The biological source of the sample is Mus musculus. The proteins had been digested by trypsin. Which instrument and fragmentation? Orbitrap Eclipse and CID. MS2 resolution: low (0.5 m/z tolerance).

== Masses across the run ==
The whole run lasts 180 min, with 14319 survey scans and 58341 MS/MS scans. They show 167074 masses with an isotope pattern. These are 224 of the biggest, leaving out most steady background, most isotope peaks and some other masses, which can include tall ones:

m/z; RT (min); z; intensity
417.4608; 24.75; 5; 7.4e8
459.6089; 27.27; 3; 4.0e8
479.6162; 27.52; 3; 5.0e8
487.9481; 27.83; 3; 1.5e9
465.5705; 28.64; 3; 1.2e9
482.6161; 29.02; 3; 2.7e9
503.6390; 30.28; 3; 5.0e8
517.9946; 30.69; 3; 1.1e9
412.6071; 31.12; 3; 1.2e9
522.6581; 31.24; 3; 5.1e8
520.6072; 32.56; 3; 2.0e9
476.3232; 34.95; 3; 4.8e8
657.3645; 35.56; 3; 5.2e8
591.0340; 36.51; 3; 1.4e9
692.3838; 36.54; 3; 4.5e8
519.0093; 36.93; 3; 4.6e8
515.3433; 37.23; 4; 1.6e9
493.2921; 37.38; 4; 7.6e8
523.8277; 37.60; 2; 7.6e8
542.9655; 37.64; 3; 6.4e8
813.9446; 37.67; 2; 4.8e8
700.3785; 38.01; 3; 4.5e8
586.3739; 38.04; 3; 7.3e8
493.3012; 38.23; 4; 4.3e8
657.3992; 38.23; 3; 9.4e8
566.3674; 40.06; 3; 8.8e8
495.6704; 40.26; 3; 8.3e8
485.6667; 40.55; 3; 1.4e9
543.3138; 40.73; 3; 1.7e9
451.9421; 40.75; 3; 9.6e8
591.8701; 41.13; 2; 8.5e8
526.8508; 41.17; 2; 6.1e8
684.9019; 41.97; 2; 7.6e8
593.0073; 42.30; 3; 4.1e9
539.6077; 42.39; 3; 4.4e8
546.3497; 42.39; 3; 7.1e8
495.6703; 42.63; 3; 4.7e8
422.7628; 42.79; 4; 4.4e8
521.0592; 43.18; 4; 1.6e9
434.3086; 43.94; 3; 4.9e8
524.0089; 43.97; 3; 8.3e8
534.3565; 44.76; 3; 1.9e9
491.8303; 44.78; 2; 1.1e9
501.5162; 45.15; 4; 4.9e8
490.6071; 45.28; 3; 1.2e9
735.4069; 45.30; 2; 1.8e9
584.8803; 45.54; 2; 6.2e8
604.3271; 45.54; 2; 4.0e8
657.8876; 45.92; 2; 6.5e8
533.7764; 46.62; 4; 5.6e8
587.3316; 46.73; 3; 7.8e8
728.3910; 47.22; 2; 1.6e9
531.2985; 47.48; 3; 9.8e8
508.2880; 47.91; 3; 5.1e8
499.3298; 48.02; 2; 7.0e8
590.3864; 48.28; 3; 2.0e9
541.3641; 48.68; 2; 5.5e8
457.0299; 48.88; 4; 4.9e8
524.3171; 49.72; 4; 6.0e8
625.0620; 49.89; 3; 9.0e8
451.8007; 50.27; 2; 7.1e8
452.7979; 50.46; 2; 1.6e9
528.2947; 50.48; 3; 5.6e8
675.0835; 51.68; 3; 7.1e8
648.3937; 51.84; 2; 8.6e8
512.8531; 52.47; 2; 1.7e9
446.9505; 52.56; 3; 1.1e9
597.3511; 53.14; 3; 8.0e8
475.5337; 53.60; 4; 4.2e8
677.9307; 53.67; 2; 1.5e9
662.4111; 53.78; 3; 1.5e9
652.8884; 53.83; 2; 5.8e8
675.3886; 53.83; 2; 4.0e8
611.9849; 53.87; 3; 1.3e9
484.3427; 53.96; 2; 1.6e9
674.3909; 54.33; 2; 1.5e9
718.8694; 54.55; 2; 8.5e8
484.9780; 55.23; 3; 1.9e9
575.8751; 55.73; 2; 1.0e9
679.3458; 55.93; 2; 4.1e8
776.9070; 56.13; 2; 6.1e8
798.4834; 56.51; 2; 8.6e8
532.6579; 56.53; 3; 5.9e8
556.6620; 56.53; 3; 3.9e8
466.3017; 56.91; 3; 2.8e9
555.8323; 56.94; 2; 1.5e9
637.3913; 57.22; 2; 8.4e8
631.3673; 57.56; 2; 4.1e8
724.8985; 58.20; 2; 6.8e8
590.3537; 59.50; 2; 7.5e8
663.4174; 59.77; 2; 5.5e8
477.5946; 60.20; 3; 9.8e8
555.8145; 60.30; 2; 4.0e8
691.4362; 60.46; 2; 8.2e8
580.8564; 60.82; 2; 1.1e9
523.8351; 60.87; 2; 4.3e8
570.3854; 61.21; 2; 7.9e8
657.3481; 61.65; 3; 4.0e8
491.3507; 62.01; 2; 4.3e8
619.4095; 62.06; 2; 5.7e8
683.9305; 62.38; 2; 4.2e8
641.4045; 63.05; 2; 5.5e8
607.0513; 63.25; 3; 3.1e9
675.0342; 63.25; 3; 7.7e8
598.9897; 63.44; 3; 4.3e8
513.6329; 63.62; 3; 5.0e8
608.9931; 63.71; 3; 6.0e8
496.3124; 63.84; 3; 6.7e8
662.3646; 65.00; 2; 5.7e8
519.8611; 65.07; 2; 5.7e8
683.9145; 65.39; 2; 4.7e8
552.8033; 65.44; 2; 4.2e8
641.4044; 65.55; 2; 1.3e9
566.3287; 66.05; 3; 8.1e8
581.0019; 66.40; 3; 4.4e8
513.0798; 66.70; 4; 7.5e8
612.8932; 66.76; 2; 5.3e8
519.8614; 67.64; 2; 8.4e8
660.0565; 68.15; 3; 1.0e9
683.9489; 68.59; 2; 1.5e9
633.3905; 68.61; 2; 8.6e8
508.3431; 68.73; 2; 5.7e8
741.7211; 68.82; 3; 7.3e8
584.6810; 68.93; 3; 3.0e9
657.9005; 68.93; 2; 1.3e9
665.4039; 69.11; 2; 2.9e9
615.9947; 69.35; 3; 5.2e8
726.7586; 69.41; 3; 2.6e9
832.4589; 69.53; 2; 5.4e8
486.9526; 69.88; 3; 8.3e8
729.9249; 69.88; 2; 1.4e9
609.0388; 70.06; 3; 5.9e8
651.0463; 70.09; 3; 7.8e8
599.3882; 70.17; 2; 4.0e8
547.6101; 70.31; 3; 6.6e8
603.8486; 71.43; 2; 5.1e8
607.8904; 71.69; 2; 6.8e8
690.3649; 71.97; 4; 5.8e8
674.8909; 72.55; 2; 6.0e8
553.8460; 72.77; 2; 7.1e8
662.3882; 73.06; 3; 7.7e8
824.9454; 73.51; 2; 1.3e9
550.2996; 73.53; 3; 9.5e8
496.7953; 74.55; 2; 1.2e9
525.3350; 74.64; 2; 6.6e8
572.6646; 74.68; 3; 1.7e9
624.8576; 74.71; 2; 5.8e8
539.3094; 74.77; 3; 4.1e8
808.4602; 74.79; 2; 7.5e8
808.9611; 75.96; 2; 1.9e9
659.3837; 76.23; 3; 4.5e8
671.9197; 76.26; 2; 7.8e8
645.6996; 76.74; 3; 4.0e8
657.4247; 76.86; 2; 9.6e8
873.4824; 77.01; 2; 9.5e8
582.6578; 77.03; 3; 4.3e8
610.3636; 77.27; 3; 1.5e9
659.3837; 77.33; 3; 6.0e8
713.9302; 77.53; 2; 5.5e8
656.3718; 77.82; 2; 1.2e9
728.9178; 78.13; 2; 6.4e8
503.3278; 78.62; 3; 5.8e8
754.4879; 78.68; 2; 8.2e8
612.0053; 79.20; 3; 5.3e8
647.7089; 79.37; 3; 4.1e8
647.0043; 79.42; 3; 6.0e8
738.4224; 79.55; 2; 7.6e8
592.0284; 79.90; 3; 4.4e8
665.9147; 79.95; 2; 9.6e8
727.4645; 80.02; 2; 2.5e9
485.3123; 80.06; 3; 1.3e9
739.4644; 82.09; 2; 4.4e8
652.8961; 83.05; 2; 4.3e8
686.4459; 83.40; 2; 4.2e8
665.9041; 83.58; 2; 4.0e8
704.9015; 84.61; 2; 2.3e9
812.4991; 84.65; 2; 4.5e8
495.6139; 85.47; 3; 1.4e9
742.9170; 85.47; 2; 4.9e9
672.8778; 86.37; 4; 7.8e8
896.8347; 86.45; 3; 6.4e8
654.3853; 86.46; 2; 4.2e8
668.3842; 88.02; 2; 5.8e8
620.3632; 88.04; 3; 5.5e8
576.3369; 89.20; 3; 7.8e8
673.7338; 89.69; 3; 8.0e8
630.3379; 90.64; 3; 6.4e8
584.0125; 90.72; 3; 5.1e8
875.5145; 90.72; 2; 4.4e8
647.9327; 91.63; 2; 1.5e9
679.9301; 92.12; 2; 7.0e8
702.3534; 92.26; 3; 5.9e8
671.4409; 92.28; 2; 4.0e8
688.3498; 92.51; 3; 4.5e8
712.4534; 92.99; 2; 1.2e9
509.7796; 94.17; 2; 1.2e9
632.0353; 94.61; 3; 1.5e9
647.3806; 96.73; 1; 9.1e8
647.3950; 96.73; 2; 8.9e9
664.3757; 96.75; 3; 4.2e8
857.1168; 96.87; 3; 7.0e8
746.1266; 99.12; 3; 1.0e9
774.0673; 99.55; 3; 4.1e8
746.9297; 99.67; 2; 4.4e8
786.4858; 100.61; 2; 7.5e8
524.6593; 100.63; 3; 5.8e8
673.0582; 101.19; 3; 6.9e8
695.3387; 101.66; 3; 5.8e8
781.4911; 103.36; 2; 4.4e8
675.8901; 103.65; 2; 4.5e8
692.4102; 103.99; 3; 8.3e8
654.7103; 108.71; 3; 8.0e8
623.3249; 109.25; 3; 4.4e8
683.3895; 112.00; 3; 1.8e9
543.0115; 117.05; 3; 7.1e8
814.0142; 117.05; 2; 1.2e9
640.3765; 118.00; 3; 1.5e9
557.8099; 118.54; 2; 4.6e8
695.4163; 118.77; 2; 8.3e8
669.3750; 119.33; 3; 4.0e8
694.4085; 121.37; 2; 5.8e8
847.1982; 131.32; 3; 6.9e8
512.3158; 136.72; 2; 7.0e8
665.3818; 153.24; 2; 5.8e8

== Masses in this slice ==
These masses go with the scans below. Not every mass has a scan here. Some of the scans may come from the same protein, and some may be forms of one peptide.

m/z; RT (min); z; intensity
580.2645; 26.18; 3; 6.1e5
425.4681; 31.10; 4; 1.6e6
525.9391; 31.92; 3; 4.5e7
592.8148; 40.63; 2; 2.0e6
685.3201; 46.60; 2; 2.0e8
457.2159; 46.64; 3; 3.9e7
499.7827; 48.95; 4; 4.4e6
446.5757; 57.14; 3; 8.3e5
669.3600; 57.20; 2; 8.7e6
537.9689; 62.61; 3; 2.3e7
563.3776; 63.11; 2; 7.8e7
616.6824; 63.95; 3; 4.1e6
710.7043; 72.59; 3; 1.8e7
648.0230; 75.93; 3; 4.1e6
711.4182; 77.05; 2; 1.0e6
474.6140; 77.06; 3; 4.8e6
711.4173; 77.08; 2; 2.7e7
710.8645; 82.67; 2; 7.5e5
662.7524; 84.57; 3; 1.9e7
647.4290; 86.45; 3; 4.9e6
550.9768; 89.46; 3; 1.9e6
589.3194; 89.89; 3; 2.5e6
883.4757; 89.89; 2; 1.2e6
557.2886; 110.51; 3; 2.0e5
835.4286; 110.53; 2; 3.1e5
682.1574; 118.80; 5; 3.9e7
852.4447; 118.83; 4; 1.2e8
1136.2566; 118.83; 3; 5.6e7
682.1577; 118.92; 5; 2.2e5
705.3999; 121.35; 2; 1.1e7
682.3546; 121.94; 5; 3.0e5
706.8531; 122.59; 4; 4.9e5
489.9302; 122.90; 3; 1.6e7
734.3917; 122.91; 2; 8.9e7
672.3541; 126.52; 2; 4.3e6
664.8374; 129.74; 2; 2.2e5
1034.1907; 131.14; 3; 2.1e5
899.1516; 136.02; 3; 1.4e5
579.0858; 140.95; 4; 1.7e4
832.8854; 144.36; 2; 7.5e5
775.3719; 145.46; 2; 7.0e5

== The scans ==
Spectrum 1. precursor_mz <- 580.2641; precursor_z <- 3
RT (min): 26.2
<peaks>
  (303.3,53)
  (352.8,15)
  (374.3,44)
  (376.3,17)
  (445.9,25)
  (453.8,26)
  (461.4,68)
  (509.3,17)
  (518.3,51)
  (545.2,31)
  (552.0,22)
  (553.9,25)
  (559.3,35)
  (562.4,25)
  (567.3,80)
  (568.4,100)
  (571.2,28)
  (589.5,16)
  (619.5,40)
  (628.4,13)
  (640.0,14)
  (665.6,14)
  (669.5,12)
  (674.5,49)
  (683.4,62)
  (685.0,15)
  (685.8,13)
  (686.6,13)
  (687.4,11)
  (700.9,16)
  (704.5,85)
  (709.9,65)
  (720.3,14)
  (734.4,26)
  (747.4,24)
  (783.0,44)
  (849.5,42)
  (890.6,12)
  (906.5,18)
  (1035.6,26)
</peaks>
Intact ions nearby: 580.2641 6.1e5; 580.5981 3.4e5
First choice: [TMTpro]-AGGEDDGEDQSAGAR, 99%
From: Zinc finger protein 787 (Znf787, Q8BIF9)
Assigned peaks: 704.5 is y7 | 461.4 is y5 | 709.9 is b12-H2O^2 | 683.4 is b11^2 | 303.3 is y3 | 518.3 is b8^2 | 674.5 is b11-H2O^2 | 374.3 is y4 | 783.0 is b14^2 | 849.5 is b6 | 619.5 is b4 | 734.4 is b5 | 453.8 is b7^2 | 1035.6 is b8 | 445.9 is y9^2 | 747.4 is b13^2 | 552.0 is y11-H2O^2 | 906.5 is b7 | 376.3 is b1 | 509.3 is b8-H2O^2 | 589.5 is y6 | 352.8 is y7^2 | 640.0 is b10^2 | 890.6 is y9

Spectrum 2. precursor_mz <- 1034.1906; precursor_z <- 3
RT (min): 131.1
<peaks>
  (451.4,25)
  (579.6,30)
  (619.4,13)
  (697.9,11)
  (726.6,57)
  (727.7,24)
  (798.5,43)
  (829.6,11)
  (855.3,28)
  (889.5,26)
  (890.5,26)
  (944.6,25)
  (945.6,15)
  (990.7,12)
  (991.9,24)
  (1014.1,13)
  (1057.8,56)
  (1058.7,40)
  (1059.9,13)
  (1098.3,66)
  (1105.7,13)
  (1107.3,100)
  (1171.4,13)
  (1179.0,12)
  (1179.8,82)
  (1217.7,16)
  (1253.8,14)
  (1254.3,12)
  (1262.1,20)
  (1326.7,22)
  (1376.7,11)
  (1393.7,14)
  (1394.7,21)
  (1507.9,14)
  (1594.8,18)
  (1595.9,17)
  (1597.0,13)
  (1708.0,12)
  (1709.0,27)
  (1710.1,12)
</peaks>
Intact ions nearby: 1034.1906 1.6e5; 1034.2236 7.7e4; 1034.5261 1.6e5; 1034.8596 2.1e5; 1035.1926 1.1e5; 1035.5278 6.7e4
First choice: [TMTpro]-LSNPLDIC[Carbamidomethyl]YDVLC[Carbamidomethyl]ENTYFQK[TMTpro], 99%
From: WD repeat-containing protein 11 (Wdr11, Q8K1X1)
Assigned peaks: 726.6 is y3 | 1057.8 is b7 | 1058.7 is b7 isotope | 579.6 is y2 | 889.5 is y4 | 451.4 is y1 | 944.6 is b6 | 727.7 is y3 isotope | 1262.1 is b18^2 | 1594.8 is b11 | 1595.9 is b11 isotope | 1217.7 is b8 | 945.6 is b6 isotope | 1393.7 is y8 | 619.4 is b3 | 1708.0 is b12 | 1376.7 is y8-NH3 | 829.6 is b5

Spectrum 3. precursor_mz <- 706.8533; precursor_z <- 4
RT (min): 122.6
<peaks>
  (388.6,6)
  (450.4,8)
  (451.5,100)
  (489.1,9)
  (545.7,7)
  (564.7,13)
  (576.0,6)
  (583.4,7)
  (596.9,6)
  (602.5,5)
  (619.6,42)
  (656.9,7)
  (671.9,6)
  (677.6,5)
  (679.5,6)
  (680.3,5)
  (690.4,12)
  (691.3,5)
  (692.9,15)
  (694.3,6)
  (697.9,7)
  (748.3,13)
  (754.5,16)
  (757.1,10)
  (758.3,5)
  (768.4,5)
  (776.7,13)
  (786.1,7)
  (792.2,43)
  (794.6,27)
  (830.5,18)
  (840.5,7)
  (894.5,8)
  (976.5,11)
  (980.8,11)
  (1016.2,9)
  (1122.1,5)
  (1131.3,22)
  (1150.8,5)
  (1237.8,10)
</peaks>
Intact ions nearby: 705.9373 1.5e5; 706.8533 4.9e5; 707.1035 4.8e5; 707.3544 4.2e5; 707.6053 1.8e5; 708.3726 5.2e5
First choice: [TMTpro]-DLQDAENFFQFQGDADDLK[TMTpro], 99%
From: Spectrin beta chain, erythrocytic (Sptb, P15508)
Assigned peaks: 451.5 is y1 | 619.6 is b8^2 | 794.6 is y4 or y11^2 | 1131.3 is b17^2 | 830.5 is b11^2 or b5-NH3 | 692.9 is b9^2 | 776.7 is b4 or y4-H2O | 564.7 is y2 | 748.3 is b10-H2O^2 | 980.8 is y6 or b14^2 | 976.5 is b6 | 757.1 is b10^2 | 1237.8 is b8 | 489.1 is b6^2 | 1016.2 is b15^2 or y15-H2O^2 | 656.9 is y9^2 | 679.5 is y3

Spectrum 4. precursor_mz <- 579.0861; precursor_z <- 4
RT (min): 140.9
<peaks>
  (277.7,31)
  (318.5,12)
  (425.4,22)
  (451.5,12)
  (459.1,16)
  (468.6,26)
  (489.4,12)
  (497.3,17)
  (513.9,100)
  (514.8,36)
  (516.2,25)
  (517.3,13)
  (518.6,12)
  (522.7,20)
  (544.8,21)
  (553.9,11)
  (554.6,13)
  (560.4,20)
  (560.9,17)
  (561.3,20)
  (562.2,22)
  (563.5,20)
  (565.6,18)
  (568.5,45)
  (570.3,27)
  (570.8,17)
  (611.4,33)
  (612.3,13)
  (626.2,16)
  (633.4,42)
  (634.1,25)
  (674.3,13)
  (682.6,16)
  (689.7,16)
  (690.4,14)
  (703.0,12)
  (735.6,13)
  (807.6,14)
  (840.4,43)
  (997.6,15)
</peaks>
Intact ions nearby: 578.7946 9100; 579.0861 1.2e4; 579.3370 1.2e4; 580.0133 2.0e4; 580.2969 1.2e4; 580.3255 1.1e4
First choice: [TMTpro]-VLAFLSLAEVGQVAGPGPQR, 90%
From: Cullin-associated NEDD8-dissociated protein 2 (Cand2, Q6ZQ73)
Assigned peaks: 633.4 is y13^2 | 611.4 is y6 | 277.7 is y5^2 | 570.3 is b3-H2O | 560.4 is a3 or b8^2 | 682.6 is y7 | 807.6 is b13-H2O^2 | 735.6 is b4 | 612.3 is y6 isotope | 674.3 is b10^2 | 703.0 is b11^2 | 489.4 is a2

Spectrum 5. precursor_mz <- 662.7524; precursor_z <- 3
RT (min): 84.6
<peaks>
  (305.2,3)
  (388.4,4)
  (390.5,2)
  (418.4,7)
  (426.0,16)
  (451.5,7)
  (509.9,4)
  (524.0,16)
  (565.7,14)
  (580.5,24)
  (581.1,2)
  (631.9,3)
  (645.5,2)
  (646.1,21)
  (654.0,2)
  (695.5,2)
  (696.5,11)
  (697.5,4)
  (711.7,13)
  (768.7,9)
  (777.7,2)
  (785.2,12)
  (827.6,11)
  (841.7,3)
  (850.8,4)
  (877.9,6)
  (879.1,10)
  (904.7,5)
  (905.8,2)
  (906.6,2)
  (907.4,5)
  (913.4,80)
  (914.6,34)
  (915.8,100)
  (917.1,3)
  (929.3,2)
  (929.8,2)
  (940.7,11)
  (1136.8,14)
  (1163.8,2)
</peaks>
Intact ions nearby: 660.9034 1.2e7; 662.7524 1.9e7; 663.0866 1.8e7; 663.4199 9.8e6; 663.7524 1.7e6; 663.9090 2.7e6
First choice: [TMTpro]-IK[TMTpro]PVLMMNK[TMTpro], 99%
From: Elongation factor 2 (Eef2, P58252)
Assigned peaks: 580.5 is b5^2 | 646.1 is b6^2 | 524.0 is b4^2 or y8^3 | 426.0 is b2^2 | 565.7 is y2 | 1136.8 is y7 | 711.7 is b7^2 | 785.2 is y8^2 | 696.5 is y3 | 827.6 is y4 | 940.7 is y5 | 768.7 is b8^2 | 451.5 is y1 | 418.4 is b1 | 697.5 is y3 isotope | 850.8 is b2 | 390.5 is a1 | 929.8 is b3-H2O

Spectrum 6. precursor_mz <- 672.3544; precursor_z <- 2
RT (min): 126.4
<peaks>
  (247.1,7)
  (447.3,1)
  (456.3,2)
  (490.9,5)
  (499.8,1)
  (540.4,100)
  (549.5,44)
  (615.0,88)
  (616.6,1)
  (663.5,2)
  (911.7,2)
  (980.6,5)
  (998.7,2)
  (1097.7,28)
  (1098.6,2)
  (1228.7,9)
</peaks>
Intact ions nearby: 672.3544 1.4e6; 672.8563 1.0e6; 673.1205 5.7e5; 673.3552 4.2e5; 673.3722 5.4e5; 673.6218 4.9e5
First choice: [TMTpro]-IMNTFSVMP, 99%
From: Tubulin beta-2B chain (Tubb2b, Q9CWF2) (or a close relative)
Assigned peaks: 549.5 is b2 | 1097.7 is b7 | 1228.7 is b8 | 247.1 is y2 | 980.6 is b6-H2O | 911.7 is b5 | 998.7 is b6 | 1098.6 is b7 isotope

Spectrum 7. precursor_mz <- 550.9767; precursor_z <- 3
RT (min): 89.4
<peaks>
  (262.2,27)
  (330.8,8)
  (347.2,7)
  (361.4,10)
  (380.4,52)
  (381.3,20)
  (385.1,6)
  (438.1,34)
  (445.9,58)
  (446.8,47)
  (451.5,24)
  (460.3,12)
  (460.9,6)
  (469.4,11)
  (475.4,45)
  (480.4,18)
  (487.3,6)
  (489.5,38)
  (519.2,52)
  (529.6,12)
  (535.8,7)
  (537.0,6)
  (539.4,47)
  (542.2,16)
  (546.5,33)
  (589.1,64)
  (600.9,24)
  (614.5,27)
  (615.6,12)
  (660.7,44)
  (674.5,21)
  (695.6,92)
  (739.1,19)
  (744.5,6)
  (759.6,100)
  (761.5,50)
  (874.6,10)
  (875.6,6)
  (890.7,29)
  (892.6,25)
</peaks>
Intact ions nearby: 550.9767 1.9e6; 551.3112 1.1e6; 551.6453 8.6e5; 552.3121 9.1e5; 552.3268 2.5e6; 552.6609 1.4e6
First choice: [TMTpro]-IELVMSQANVSR, 99%
From: Nascent polypeptide-associated complex subunit alpha (Naca, Q60817)
Assigned peaks: 759.6 is b4 | 695.6 is b10^2 | 589.1 is b8^2 | 761.5 is y7 | 475.4 is y4 | 489.5 is b6^2 | 546.5 is y5 | 890.7 is b5 | 262.2 is y2 | 892.6 is y8 | 674.5 is y6 | 739.1 is b11^2 | 480.4 is b6-H2O^2 | 361.4 is y3 | 487.3 is y9-H2O^2 | 744.5 is y7-NH3

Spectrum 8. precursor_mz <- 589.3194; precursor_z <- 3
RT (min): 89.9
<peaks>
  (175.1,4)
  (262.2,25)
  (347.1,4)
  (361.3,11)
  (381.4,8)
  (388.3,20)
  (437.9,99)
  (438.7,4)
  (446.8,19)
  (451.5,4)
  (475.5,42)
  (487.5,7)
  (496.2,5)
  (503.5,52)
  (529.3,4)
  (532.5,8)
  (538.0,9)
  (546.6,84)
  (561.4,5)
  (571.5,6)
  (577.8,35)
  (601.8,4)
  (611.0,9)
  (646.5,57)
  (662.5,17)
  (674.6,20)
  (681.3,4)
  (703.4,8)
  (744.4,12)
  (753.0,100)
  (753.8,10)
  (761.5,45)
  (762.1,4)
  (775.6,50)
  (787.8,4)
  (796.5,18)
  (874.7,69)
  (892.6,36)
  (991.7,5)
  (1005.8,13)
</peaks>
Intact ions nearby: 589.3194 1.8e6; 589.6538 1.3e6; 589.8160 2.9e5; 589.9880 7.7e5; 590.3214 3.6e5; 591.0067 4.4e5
Against scan 7, the neutral mass is about 115.03 Da heavier. Recurring here: scan 7's y2, y3, y4, y5, y6, y7 and y8. Shifted by that mass, divided by the ion's charge: scan 7's b4 to 874.7 (b5 here), b5 to 1005.8 (b6 here), b8^2 to 646.5 (b9^2 here), b10^2 to 753.0 (b11^2 here), b11^2 to 796.5 (b12^2 here).
First choice: [TMTpro]-DIELVMSQANVSR, 99%
From: Nascent polypeptide-associated complex subunit alpha (Naca, Q60817)
Assigned peaks: 753.0 is b11^2 | 437.9 is b5^2 or y8-H2O^2 | 546.6 is y5 | 874.7 is b5 | 646.5 is b9^2 | 503.5 is b6^2 | 775.6 is b4 | 761.5 is y7 | 475.5 is y4 | 892.6 is y8 | 262.2 is y2 | 674.6 is y6 | 388.3 is b4^2 | 446.8 is y8^2 | 796.5 is b12^2 | 662.5 is b3 | 1005.8 is b6 | 361.3 is y3 | 611.0 is b8^2 | 538.0 is b7-H2O^2 | 381.4 is y7^2 | 487.5 is y9-H2O^2 | 496.2 is y9^2 | 991.7 is y9 | 175.1 is y1 | 787.8 is b12-H2O^2

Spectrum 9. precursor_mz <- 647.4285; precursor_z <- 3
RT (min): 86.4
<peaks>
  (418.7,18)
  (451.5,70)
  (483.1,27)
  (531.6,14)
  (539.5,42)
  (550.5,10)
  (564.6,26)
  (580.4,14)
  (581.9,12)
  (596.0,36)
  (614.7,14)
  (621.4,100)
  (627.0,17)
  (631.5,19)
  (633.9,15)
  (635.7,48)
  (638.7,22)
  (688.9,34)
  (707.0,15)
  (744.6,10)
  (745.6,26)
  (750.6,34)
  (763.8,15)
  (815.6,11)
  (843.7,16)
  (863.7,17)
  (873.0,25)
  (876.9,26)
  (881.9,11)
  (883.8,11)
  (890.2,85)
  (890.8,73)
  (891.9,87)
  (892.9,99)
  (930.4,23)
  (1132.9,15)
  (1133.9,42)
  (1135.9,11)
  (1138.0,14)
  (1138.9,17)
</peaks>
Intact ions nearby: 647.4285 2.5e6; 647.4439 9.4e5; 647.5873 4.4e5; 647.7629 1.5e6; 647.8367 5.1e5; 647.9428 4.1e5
First choice: [TMTpro]-K[TMTpro]VQLIDALK[TMTpro], 99%
From: BBSome complex member BBS7 (Bbs7, Q8K2G4)
Assigned peaks: 451.5 is y1 | 635.7 is y3 | 539.5 is b4^2 | 596.0 is b5^2 | 688.9 is b7^2 | 750.6 is y4 | 483.1 is b3^2 | 745.6 is b8^2 | 564.6 is y2 | 863.7 is y5

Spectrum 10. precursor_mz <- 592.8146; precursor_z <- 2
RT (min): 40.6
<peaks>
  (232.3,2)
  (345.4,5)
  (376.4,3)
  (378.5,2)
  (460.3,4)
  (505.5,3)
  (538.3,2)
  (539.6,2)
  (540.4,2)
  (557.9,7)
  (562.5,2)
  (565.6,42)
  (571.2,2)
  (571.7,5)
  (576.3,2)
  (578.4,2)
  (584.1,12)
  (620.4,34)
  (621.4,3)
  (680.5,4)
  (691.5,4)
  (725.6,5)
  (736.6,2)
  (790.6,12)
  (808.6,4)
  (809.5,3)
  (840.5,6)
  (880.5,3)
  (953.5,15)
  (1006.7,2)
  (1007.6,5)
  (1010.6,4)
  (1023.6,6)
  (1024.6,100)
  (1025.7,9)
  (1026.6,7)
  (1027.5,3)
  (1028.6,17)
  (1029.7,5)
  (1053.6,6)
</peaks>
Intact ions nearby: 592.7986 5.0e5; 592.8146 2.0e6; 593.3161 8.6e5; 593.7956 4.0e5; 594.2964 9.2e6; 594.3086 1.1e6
First choice: [TMTpro]-AEDAVYGR, 99%
From: Serine/arginine-rich splicing factor 1 (Srsf1, Q6PDM2)
Assigned peaks: 565.6 is y5 | 620.4 is b3 | 953.5 is b6 | 790.6 is b5 | 584.1 is prec-H2O^2 | 680.5 is y6 | 1010.6 is b7 | 691.5 is b4 | 505.5 is b2 | 621.4 is b3 isotope | 376.4 is b1 | 232.3 is y2

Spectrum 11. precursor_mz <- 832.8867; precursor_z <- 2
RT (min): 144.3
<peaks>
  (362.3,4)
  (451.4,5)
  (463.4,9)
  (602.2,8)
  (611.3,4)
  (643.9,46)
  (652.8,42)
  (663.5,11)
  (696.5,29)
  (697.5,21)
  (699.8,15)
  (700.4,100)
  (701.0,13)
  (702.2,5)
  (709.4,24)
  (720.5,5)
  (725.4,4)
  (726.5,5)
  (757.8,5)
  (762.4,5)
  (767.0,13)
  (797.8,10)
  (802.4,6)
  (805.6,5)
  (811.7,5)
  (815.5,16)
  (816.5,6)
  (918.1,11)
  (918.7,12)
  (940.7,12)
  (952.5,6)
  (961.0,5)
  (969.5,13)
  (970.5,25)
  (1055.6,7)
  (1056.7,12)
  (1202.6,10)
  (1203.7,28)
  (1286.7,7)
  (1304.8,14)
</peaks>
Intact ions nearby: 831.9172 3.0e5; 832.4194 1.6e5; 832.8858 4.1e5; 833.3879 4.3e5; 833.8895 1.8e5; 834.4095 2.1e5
First choice: [TMTpro]-DFEPFDFTLDD, 90%
From: CWF19-like protein 1 (Cwf19l1, Q8CI33)
Assigned peaks: 696.5 is b3 | 969.5 is y8 | 940.7 is b5 | 1202.6 is b7 | 463.4 is y4 | 1055.6 is b6 | 1286.7 is b8-NH3 | 725.4 is y6 | 362.3 is y3

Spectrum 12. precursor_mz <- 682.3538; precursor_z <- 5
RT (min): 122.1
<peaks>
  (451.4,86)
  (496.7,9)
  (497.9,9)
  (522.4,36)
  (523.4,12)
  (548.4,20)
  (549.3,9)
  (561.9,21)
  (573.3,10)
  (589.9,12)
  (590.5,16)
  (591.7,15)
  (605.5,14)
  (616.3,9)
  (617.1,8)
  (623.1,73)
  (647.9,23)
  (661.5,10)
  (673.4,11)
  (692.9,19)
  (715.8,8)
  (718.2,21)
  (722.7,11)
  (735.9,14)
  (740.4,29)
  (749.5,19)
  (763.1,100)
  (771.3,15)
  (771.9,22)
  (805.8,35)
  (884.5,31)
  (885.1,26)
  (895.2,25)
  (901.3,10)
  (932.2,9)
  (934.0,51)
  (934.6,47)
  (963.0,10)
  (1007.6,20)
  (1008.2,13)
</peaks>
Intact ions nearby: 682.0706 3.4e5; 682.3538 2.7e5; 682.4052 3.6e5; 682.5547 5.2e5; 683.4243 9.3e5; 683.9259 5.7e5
First choice: [TMTpro]-SGPFGQIFRPDNFVFGQSGAGN[Deamidated]NWAK[TMTpro], 45%; else [TMTpro]-SGPFGQIFRPDNFVFGQSGAGNN[Deamidated]WAK[TMTpro], 30%
Same sequence; the site is what is uncertain.
From: Tubulin beta-5 chain (Tubb5, P99024) (or a close relative), if the peptide is right
Assigned peaks, taking the likeliest candidate: 451.4 is y1 | 934.0 is b14^2 | 522.4 is y2 | 884.5 is b13^2 | 647.9 is b9^2 | 561.9 is y8^2 | 1007.6 is b15^2 | 605.5 is y9^2 | 523.4 is y2 isotope

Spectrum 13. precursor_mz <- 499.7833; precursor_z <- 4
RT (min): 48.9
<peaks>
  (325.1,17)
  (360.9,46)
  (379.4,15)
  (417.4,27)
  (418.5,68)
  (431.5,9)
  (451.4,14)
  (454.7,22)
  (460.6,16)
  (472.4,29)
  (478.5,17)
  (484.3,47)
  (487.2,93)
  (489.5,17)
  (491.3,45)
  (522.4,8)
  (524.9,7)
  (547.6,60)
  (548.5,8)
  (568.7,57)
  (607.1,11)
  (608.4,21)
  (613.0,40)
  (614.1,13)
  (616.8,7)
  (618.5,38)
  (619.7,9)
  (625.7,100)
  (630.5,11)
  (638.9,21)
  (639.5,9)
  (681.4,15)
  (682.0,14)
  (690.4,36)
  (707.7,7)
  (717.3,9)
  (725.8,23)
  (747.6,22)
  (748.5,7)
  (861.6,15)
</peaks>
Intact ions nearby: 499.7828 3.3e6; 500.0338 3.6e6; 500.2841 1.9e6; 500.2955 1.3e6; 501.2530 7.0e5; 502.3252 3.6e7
First choice: [TMTpro]-LEAENYHDIK[TMTpro]R, 99%
From: Spectrin beta chain, non-erythrocytic 1 (Sptbn1, Q62261)
Assigned peaks: 625.7 is y7^2 | 487.2 is y5^2 | 418.5 is b1 or y4^2 | 547.6 is b2 | 568.7 is y6^2 | 484.3 is y9^3 | 360.9 is y3^2 | 618.5 is b3 | 690.4 is y8^2 | 417.4 is y7^3 | 725.8 is y9^2 | 747.6 is b4 | 608.4 is b10^3 | 638.9 is b8^2 | 325.1 is y5^3 | 460.6 is y8^3 | 861.6 is b5 | 379.4 is y6^3 | 431.5 is b5^2 | 619.7 is b3 isotope | 548.5 is b2 isotope | 748.5 is b4 isotope

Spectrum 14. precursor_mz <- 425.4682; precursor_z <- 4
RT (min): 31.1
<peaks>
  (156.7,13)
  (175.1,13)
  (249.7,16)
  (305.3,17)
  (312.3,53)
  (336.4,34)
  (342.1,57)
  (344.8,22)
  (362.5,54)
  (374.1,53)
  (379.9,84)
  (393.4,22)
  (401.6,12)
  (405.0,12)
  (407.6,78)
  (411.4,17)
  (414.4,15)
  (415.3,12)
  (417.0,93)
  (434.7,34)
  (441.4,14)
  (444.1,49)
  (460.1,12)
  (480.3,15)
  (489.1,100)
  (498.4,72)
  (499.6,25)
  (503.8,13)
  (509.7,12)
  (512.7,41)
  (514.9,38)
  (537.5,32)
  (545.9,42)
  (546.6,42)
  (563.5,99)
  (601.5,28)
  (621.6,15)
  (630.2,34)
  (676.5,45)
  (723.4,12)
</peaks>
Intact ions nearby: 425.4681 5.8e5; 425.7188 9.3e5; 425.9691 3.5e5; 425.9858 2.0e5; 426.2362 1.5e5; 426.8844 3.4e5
First choice: unidentified

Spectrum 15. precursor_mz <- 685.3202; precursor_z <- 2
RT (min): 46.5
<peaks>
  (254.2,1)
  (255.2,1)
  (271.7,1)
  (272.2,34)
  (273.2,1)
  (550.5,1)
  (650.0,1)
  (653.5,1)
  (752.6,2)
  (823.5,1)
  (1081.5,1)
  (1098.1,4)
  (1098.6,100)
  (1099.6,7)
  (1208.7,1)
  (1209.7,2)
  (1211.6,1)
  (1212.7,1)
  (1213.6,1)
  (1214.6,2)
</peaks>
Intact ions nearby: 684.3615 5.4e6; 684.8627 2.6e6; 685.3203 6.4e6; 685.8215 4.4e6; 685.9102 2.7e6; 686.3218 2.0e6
First choice: [TMTpro]-NMMAAC[Carbamidomethyl]DPR, 99%
From: Tubulin beta-5 chain (Tubb5, P99024) (or a close relative)
Assigned peaks: 1098.6 is b7 | 272.2 is y2 | 1099.6 is b7 isotope | 823.5 is b5

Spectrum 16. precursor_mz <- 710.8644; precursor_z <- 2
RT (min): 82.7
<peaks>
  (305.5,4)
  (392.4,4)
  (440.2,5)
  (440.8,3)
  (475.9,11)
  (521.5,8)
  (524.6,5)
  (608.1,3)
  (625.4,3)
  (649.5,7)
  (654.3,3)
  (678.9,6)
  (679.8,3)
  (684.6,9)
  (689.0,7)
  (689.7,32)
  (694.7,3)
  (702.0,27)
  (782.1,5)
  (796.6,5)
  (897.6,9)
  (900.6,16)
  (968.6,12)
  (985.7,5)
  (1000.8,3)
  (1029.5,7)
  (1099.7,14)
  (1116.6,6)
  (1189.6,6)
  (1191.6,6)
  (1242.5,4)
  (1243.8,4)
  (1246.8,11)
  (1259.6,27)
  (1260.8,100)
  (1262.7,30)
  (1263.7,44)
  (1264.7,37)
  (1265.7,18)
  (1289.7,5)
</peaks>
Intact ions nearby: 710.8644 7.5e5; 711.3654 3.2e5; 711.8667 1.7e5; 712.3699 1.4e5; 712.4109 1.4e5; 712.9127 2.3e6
First choice: [TMTpro]-SEQFTAMFR, 99%
From: Tubulin beta-5 chain (Tubb5, P99024) (or a close relative)
Assigned peaks: 702.0 is prec-H2O^2 | 900.6 is y7 | 1099.7 is b7 | 968.6 is b6 | 1246.8 is b8 | 897.6 is b5 | 521.5 is b2 | 1029.5 is y8 | 649.5 is b3 | 796.6 is b4 | 392.4 is b1 | 625.4 is y5

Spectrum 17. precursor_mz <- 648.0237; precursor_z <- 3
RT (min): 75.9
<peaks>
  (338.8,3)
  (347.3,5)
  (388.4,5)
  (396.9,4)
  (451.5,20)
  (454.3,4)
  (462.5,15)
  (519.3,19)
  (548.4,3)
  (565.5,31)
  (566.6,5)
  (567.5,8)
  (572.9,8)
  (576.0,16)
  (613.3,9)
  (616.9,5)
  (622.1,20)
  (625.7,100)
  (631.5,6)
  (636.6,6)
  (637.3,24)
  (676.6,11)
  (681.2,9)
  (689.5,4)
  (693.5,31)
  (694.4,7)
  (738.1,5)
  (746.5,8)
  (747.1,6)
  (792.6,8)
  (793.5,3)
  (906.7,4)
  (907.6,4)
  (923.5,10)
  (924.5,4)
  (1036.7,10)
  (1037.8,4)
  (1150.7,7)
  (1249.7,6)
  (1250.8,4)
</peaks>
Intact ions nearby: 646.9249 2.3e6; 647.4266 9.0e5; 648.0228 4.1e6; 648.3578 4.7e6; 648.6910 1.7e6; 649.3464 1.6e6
First choice: [TMTpro]-VDEQM[Oxidation]LNVQNK[TMTpro], 99%
From: Tubulin beta-5 chain (Tubb5, P99024) (or a close relative)
Assigned peaks: 625.7 is b8^2 | 693.5 is y3 | 565.5 is y2 | 451.5 is y1 | 519.3 is b2 or b6^2 | 576.0 is b7^2 | 462.5 is b5^2 | 676.6 is y3-NH3 | 1036.7 is b6 | 923.5 is b5 | 792.6 is y4 | 746.5 is b10^2 | 694.4 is y3 isotope | 1150.7 is b7 | 1249.7 is b8 | 347.3 is y3^2 | 566.6 is y2 isotope | 1037.8 is b6 isotope | 924.5 is b5 isotope | 689.5 is b9^2 | 906.7 is y5 | 396.9 is y4^2 | 1250.8 is b8 isotope | 793.5 is y4 isotope | 548.4 is y2-NH3

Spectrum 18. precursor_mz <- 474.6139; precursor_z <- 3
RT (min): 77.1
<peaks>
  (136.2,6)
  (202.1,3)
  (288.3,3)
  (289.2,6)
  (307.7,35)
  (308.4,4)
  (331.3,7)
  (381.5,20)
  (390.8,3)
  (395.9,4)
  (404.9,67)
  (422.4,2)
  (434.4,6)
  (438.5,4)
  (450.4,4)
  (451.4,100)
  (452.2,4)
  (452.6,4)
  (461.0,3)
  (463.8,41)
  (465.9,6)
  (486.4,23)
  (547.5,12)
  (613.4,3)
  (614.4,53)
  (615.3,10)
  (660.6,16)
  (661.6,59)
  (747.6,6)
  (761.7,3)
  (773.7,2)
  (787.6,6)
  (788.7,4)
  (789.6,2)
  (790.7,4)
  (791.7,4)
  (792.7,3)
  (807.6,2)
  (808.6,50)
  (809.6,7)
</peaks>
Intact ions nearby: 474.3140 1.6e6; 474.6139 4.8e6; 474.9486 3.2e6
First choice: [TMTpro]-GELGFYK[TMTpro], 90%
From: a variant or close relative of Spectrin beta chain, non-erythrocytic 1 (Sptbn1, Q62261)
Assigned peaks: 451.4 is y1 | 404.9 is b5^2 | 661.6 is b4 | 614.4 is y2 | 808.6 is b5 | 307.7 is y2^2 | 486.4 is b6^2 | 381.5 is y3^2 | 615.3 is y2 isotope | 331.3 is b4^2 | 809.6 is b5 isotope | 136.2 is imm Y | 434.4 is y1-NH3 | 452.2 is y1 isotope | 761.7 is y3

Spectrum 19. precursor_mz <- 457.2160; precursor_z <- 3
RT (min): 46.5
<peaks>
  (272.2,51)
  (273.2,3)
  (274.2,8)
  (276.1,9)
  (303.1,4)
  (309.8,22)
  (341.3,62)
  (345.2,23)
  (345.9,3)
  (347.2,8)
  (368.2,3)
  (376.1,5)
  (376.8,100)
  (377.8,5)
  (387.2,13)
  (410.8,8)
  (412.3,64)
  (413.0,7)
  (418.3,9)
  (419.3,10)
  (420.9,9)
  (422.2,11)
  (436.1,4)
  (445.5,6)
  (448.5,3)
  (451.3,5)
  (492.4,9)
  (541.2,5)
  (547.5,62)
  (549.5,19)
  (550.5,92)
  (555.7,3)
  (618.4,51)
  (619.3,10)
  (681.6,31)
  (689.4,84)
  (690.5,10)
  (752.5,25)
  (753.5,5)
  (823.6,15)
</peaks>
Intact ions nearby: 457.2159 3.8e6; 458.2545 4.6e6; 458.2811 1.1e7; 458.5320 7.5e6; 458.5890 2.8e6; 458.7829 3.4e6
First choice: [TMTpro]-NMMAAC[Carbamidomethyl]DPR, 99%
From: Tubulin beta-5 chain (Tubb5, P99024) (or a close relative)
Assigned peaks: 376.8 is b4^2 | 689.4 is y6 | 412.3 is b5^2 | 547.5 is y4 | 618.4 is y5 | 272.2 is y2 | 681.6 is b3 | 752.5 is b4 | 345.2 is y6^2 | 309.8 is y5^2 | 823.6 is b5 | 387.2 is y3 | 690.5 is y6 isotope | 619.3 is y5 isotope | 419.3 is b1 | 492.4 is b6^2 | 274.2 is y4^2 | 410.8 is y7^2 | 451.3 is prec-H2O^3 | 753.5 is b4 isotope

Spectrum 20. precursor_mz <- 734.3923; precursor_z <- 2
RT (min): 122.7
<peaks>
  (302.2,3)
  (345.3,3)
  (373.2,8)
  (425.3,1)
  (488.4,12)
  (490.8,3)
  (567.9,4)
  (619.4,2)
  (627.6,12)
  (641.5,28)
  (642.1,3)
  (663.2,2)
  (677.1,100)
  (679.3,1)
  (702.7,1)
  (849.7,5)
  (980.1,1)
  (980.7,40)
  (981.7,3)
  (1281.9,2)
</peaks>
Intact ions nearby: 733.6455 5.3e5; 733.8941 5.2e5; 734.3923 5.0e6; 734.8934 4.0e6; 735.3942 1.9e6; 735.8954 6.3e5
First choice: [TMTpro]-LHFFMPGFAP, 99%
From: Tubulin beta-5 chain (Tubb5, P99024) (or a close relative)
Assigned peaks: 677.1 is b9^2 | 980.7 is b5 | 641.5 is b8^2 | 488.4 is y5 | 373.2 is y4-H2O | 849.7 is b4 | 567.9 is b7^2 | 981.7 is b5 isotope | 490.8 is b5^2 | 619.4 is y6 | 1281.9 is b8 | 702.7 is b3

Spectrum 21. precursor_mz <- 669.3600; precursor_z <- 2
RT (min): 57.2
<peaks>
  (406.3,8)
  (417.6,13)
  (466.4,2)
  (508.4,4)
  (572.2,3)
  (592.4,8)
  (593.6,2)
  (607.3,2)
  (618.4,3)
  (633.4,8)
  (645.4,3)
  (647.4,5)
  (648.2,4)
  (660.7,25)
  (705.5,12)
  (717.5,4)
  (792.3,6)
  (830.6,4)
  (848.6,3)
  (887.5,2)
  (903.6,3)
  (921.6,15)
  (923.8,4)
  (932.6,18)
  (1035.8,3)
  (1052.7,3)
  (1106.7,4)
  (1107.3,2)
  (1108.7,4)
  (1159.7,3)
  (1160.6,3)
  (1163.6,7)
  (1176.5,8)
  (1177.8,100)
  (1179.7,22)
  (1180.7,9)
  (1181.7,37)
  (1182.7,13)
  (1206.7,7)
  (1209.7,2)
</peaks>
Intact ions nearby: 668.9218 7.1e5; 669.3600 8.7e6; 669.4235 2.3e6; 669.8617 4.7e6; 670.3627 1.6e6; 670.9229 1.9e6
First choice: [TMTpro]-TWLSENQR, 99%
From: Spectrin beta chain, non-erythrocytic 1 (Sptbn1, Q62261)
Assigned peaks: 660.7 is prec-H2O^2 | 932.6 is y7 | 921.6 is b5 | 705.5 is b3 | 406.3 is b1 | 592.4 is b2 | 633.4 is y5 | 1163.6 is b7 | 1035.8 is b6 | 903.6 is b5-H2O

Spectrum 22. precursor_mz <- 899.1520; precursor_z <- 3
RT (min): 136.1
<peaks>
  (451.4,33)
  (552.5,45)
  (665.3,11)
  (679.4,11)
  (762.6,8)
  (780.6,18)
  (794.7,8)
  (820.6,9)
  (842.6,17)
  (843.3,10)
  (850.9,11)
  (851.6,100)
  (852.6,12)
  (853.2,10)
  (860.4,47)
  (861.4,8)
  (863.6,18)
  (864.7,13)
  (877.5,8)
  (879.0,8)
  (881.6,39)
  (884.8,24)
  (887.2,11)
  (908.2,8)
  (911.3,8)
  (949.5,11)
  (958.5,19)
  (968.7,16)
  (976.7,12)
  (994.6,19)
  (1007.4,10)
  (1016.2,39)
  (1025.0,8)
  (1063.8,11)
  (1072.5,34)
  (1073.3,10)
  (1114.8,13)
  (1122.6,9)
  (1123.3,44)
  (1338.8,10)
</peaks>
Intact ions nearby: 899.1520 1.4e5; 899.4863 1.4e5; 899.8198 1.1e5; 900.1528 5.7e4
First choice: [TMTpro]-IWC[Carbamidomethyl]FGPD[Dehydrated]GTGPNILTDITK[TMTpro], 15%; else [TMTpro]-IWC[Carbamidomethyl]FGPDGT[Dehydrated]GPNILTDITK[TMTpro], 15%
Same sequence; the site is what is uncertain.
From: Elongation factor 2 (Eef2, P58252), if the peptide is right
Assigned peaks, taking the likeliest candidate: 851.6 is b13^2 | 552.5 is y2 | 1123.3 is b18^2 | 1016.2 is b16^2 | 881.6 is y5 | 1072.5 is b17^2 | 451.4 is y1 | 994.6 is y6 | 958.5 is b15^2 | 863.6 is y5-H2O | 780.6 is y4 | 842.6 is b13-H2O^2 | 968.7 is b5 | 976.7 is y6-H2O | 1063.8 is b17-H2O^2 | 665.3 is y3 | 949.5 is b15-H2O^2 | 1007.4 is b16-H2O^2 | 762.6 is y4-H2O | 908.2 is b14^2

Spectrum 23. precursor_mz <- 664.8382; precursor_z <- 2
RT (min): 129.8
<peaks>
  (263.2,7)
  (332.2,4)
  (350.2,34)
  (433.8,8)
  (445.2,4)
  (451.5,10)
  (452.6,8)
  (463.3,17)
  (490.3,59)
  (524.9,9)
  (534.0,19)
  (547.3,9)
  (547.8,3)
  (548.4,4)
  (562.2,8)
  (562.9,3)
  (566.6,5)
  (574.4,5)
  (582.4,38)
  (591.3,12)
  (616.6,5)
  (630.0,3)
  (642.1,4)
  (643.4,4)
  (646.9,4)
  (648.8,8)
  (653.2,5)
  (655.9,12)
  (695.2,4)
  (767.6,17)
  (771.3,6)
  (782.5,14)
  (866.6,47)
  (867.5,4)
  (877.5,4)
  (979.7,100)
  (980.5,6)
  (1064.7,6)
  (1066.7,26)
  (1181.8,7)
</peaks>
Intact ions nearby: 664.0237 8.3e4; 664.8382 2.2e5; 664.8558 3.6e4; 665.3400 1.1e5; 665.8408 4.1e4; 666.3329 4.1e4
First choice: [TMTpro]-FWEVISDE, 99%
From: Tubulin beta-5 chain (Tubb5, P99024) (or a close relative)
Assigned peaks: 979.7 is b5 | 866.6 is b4 | 350.2 is y3 | 1066.7 is b6 | 463.3 is y4 | 767.6 is b3 | 655.9 is prec-H2O^2 | 562.2 is y5 | 1181.8 is b7 | 263.2 is y2 | 980.5 is b5 isotope | 332.2 is y3-H2O | 867.5 is b4 isotope | 445.2 is y4-H2O | 877.5 is y7

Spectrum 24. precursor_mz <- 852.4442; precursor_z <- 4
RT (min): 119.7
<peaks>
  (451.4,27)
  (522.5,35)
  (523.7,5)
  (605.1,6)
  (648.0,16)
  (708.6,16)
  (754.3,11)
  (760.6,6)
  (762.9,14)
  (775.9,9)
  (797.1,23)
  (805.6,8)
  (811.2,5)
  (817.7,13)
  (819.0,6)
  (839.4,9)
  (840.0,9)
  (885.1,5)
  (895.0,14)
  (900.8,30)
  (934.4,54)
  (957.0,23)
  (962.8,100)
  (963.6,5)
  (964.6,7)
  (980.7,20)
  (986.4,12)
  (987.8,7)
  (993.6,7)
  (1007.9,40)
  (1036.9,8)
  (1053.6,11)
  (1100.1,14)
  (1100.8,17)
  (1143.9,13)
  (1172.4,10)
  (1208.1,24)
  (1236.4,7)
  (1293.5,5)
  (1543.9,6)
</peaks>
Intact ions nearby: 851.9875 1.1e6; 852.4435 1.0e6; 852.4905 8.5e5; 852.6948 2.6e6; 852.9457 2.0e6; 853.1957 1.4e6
First choice: [TMTpro]-SGPFGQIFRPDNFVFGQSGAGNNWAK[TMTpro], 99%
From: Tubulin beta-5 chain (Tubb5, P99024) (or a close relative)
Assigned peaks: 934.4 is b14^2 | 1007.9 is b15^2 | 522.5 is y2 | 451.4 is y1 | 648.0 is b9^2 | 708.6 is y3 | 1100.1 is b17^2 | 1143.9 is b18^2 | 754.3 is b11^2 | 1172.4 is b19^2 | 805.6 is y4-NH3 | 1236.4 is b21^2 | 993.6 is y6 | 605.1 is y9^2 | 523.7 is y2 isotope | 1293.5 is b22^2 | 811.2 is b12^2

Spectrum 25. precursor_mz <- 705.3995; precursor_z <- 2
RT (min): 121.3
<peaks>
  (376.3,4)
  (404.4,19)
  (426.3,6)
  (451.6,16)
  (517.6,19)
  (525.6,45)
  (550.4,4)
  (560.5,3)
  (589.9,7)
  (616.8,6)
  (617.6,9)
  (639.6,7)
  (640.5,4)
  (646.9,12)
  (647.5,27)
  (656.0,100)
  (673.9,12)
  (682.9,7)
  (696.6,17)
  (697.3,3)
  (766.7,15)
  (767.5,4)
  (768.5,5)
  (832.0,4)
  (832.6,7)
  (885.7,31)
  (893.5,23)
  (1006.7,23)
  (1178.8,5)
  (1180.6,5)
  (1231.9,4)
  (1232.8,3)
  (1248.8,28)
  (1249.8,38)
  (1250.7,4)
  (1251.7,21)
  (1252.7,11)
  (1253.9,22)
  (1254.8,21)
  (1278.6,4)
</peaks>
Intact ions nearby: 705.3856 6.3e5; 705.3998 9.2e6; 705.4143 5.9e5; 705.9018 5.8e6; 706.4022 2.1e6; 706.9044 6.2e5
First choice: no confident match

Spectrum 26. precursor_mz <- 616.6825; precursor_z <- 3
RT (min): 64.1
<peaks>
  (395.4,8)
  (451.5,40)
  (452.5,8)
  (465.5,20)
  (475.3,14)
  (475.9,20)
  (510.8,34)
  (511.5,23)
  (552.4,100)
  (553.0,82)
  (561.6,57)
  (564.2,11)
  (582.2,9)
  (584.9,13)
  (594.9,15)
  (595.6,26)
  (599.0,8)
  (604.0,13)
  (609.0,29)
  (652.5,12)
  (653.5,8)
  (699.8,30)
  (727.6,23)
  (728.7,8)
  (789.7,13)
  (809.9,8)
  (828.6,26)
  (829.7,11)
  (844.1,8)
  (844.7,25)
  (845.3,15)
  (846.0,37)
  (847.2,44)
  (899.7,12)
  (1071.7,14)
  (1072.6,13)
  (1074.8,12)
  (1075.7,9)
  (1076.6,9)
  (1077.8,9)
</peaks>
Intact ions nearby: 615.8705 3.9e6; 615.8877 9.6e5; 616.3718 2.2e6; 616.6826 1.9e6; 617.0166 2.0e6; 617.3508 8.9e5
First choice: [TMTpro]-TFVHC[Carbamidomethyl]ATIYK[TMTpro], 98%
From: Mitochondrial Rho GTPase 2 (Rhot2, Q8JZN7)
Assigned peaks: 552.4 is b7-H2O^2 | 561.6 is b7^2 | 451.5 is y1 | 510.8 is b6^2 | 699.8 is b9^2 | 609.0 is b8-H2O^2 | 828.6 is y4 | 727.6 is y3 | 475.3 is b5^2 | 789.7 is b4 | 652.5 is b3 | 899.7 is y5 | 829.7 is y4 isotope | 452.5 is y1 isotope | 728.7 is y3 isotope | 599.0 is y7^2 | 395.4 is b4^2

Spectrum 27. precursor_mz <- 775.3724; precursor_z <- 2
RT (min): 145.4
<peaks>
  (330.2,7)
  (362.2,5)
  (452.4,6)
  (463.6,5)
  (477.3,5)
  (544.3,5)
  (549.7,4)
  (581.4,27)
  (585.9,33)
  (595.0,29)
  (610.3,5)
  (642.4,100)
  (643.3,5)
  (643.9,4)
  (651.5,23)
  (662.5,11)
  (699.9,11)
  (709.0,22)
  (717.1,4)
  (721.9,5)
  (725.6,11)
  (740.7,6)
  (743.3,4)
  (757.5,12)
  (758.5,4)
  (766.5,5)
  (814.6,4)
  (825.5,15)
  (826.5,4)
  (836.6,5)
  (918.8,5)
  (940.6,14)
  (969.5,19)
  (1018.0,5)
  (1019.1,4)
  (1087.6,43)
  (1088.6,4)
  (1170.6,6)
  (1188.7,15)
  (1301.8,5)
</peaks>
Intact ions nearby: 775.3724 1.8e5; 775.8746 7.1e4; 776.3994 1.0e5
Against scan 11, the neutral mass is about 115.03 Da lighter. Recurring here: scan 11's y3 and y8. Shifted by that mass: that scan's b3 to 581.4 (b2 here), b5 to 825.5 (b4 here), b6 to 940.6 (b5 here), b7 to 1087.6 (b6 here), y6 to 610.3 (y5 here).
First choice: [TMTpro]-FEPFDFTLDD, 99%
From: CWF19-like protein 1 (Cwf19l1, Q8CI33)
Assigned peaks: 1087.6 is b6 | 581.4 is b2 | 969.5 is y8 | 825.5 is b4 | 1188.7 is b7 | 940.6 is b5 | 452.4 is b1 | 1170.6 is b7-H2O | 1301.8 is b8 | 610.3 is y5 | 362.2 is y3 | 766.5 is prec-H2O^2 | 1088.6 is b6 isotope | 826.5 is b4 isotope

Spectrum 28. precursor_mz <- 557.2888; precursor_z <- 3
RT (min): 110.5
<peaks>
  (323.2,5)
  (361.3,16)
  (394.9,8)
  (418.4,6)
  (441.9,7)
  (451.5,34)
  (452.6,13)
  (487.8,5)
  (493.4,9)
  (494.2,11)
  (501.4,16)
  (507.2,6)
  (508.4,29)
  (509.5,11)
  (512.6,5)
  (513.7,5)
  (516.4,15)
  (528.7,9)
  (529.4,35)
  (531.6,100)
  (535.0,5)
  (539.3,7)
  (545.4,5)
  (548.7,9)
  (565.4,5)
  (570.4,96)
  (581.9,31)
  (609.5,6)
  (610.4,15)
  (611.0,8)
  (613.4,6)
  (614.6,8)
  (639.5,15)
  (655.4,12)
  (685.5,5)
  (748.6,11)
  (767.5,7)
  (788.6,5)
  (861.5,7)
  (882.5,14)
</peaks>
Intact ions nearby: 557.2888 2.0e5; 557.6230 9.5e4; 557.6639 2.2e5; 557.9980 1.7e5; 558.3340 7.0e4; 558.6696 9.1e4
First choice: [TMTpro]-LLPC[Carbamidomethyl]DQMFWR, 99%
From: Tectonin beta-propeller repeat-containing protein 1 (Tecpr1, Q80VP0)
Assigned peaks: 531.6 is b2 | 570.4 is y8^2 | 581.9 is b7^2 | 508.4 is y3 | 361.3 is y2 | 516.4 is b6^2 | 639.5 is y4 | 882.5 is y6 | 655.4 is b8^2 | 509.5 is y3 isotope | 748.6 is b9^2 | 394.9 is b4^2 | 767.5 is y5 | 441.9 is y6^2 | 418.4 is b1 | 788.6 is b4

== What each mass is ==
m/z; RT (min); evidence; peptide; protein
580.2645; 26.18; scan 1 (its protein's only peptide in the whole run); [TMTpro]-AGGEDDGEDQSAGAR; Znf787 (rests on one peptide)
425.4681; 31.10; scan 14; unknown; -
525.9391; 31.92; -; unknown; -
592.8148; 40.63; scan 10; [TMTpro]-AEDAVYGR; Srsf1
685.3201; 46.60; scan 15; [TMTpro]-NMMAAC[Carbamidomethyl]DPR; Tubb5 (or a close relative)
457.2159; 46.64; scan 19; [TMTpro]-NMMAAC[Carbamidomethyl]DPR; Tubb5 (or a close relative)
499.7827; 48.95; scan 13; [TMTpro]-LEAENYHDIK[TMTpro]R; Sptbn1
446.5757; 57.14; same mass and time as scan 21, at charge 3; [TMTpro]-TWLSENQR; Sptbn1
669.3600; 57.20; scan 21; [TMTpro]-TWLSENQR; Sptbn1
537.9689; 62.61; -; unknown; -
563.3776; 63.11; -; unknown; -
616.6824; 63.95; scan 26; [TMTpro]-TFVHC[Carbamidomethyl]ATIYK[TMTpro]; Rhot2
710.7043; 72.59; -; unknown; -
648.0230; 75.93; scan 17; [TMTpro]-VDEQM[Oxidation]LNVQNK[TMTpro]; Tubb5 (or a close relative)
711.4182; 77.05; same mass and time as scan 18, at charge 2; [TMTpro]-GELGFYK[TMTpro]; a variant or close relative of Sptbn1
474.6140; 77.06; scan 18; [TMTpro]-GELGFYK[TMTpro]; a variant or close relative of Sptbn1
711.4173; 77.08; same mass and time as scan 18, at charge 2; [TMTpro]-GELGFYK[TMTpro]; a variant or close relative of Sptbn1
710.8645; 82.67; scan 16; [TMTpro]-SEQFTAMFR; Tubb5 (or a close relative)
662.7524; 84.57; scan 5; [TMTpro]-IK[TMTpro]PVLMMNK[TMTpro]; Eef2
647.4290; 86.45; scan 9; [TMTpro]-K[TMTpro]VQLIDALK[TMTpro]; Bbs7
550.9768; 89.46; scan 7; [TMTpro]-IELVMSQANVSR; Naca
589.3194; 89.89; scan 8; [TMTpro]-DIELVMSQANVSR; Naca
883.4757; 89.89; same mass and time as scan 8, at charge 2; [TMTpro]-DIELVMSQANVSR; Naca
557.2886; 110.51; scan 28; [TMTpro]-LLPC[Carbamidomethyl]DQMFWR; Tecpr1
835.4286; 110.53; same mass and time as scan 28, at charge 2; [TMTpro]-LLPC[Carbamidomethyl]DQMFWR; Tecpr1
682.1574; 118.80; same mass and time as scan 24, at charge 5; [TMTpro]-SGPFGQIFRPDNFVFGQSGAGNNWAK[TMTpro]; Tubb5 (or a close relative)
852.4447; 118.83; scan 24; [TMTpro]-SGPFGQIFRPDNFVFGQSGAGNNWAK[TMTpro]; Tubb5 (or a close relative)
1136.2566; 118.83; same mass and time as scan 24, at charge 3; [TMTpro]-SGPFGQIFRPDNFVFGQSGAGNNWAK[TMTpro]; Tubb5 (or a close relative)
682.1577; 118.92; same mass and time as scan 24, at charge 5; [TMTpro]-SGPFGQIFRPDNFVFGQSGAGNNWAK[TMTpro]; Tubb5 (or a close relative)
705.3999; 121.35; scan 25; unknown; -
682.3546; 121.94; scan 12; [TMTpro]-SGPFGQIFRPDNFVFGQSGAGN[Deamidated]NWAK[TMTpro] (only a guess); Tubb5 (or a close relative), if the peptide is right
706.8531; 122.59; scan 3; [TMTpro]-DLQDAENFFQFQGDADDLK[TMTpro]; Sptb
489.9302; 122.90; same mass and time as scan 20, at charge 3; [TMTpro]-LHFFMPGFAP; Tubb5 (or a close relative)
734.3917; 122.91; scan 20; [TMTpro]-LHFFMPGFAP; Tubb5 (or a close relative)
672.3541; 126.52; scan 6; [TMTpro]-IMNTFSVMP; Tubb2b (or a close relative)
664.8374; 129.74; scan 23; [TMTpro]-FWEVISDE; Tubb5 (or a close relative)
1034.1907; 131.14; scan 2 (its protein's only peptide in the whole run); [TMTpro]-LSNPLDIC[Carbamidomethyl]YDVLC[Carbamidomethyl]ENTYFQK[TMTpro]; Wdr11 (rests on one peptide)
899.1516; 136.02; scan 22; [TMTpro]-IWC[Carbamidomethyl]FGPD[Dehydrated]GTGPNILTDITK[TMTpro] (only a guess); Eef2, if the peptide is right
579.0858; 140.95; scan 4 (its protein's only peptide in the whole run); [TMTpro]-VLAFLSLAEVGQVAGPGPQR; Cand2 (rests on one peptide)
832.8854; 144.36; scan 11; [TMTpro]-DFEPFDFTLDD; Cwf19l1
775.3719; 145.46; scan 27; [TMTpro]-FEPFDFTLDD; Cwf19l1

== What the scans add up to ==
- Scans 7 and 8: 2 peptides of Nascent polypeptide-associated complex subunit alpha (Naca, Q60817). These scans cover residues 180-192 of its 215 residues.
- Scans 11 and 27: 2 peptides of CWF19-like protein 1 (Cwf19l1, Q8CI33). These scans cover residues 527-537 of its 537 residues.
- Scans 13, 18 and 21: 3 peptides of Spectrin beta chain, non-erythrocytic 1 (Sptbn1, Q62261) or of its close relatives.
- Scans 15, 16, 17, 19, 20, 23 and 24: 6 peptides of Tubulin beta-5 chain (Tubb5, P99024). These scans cover residues 20-27, 78-103, 263-272, 298-306, 326-336 and 382-390 of its 444 residues. Each could also come from a close relative. Scan 12 may belong here too.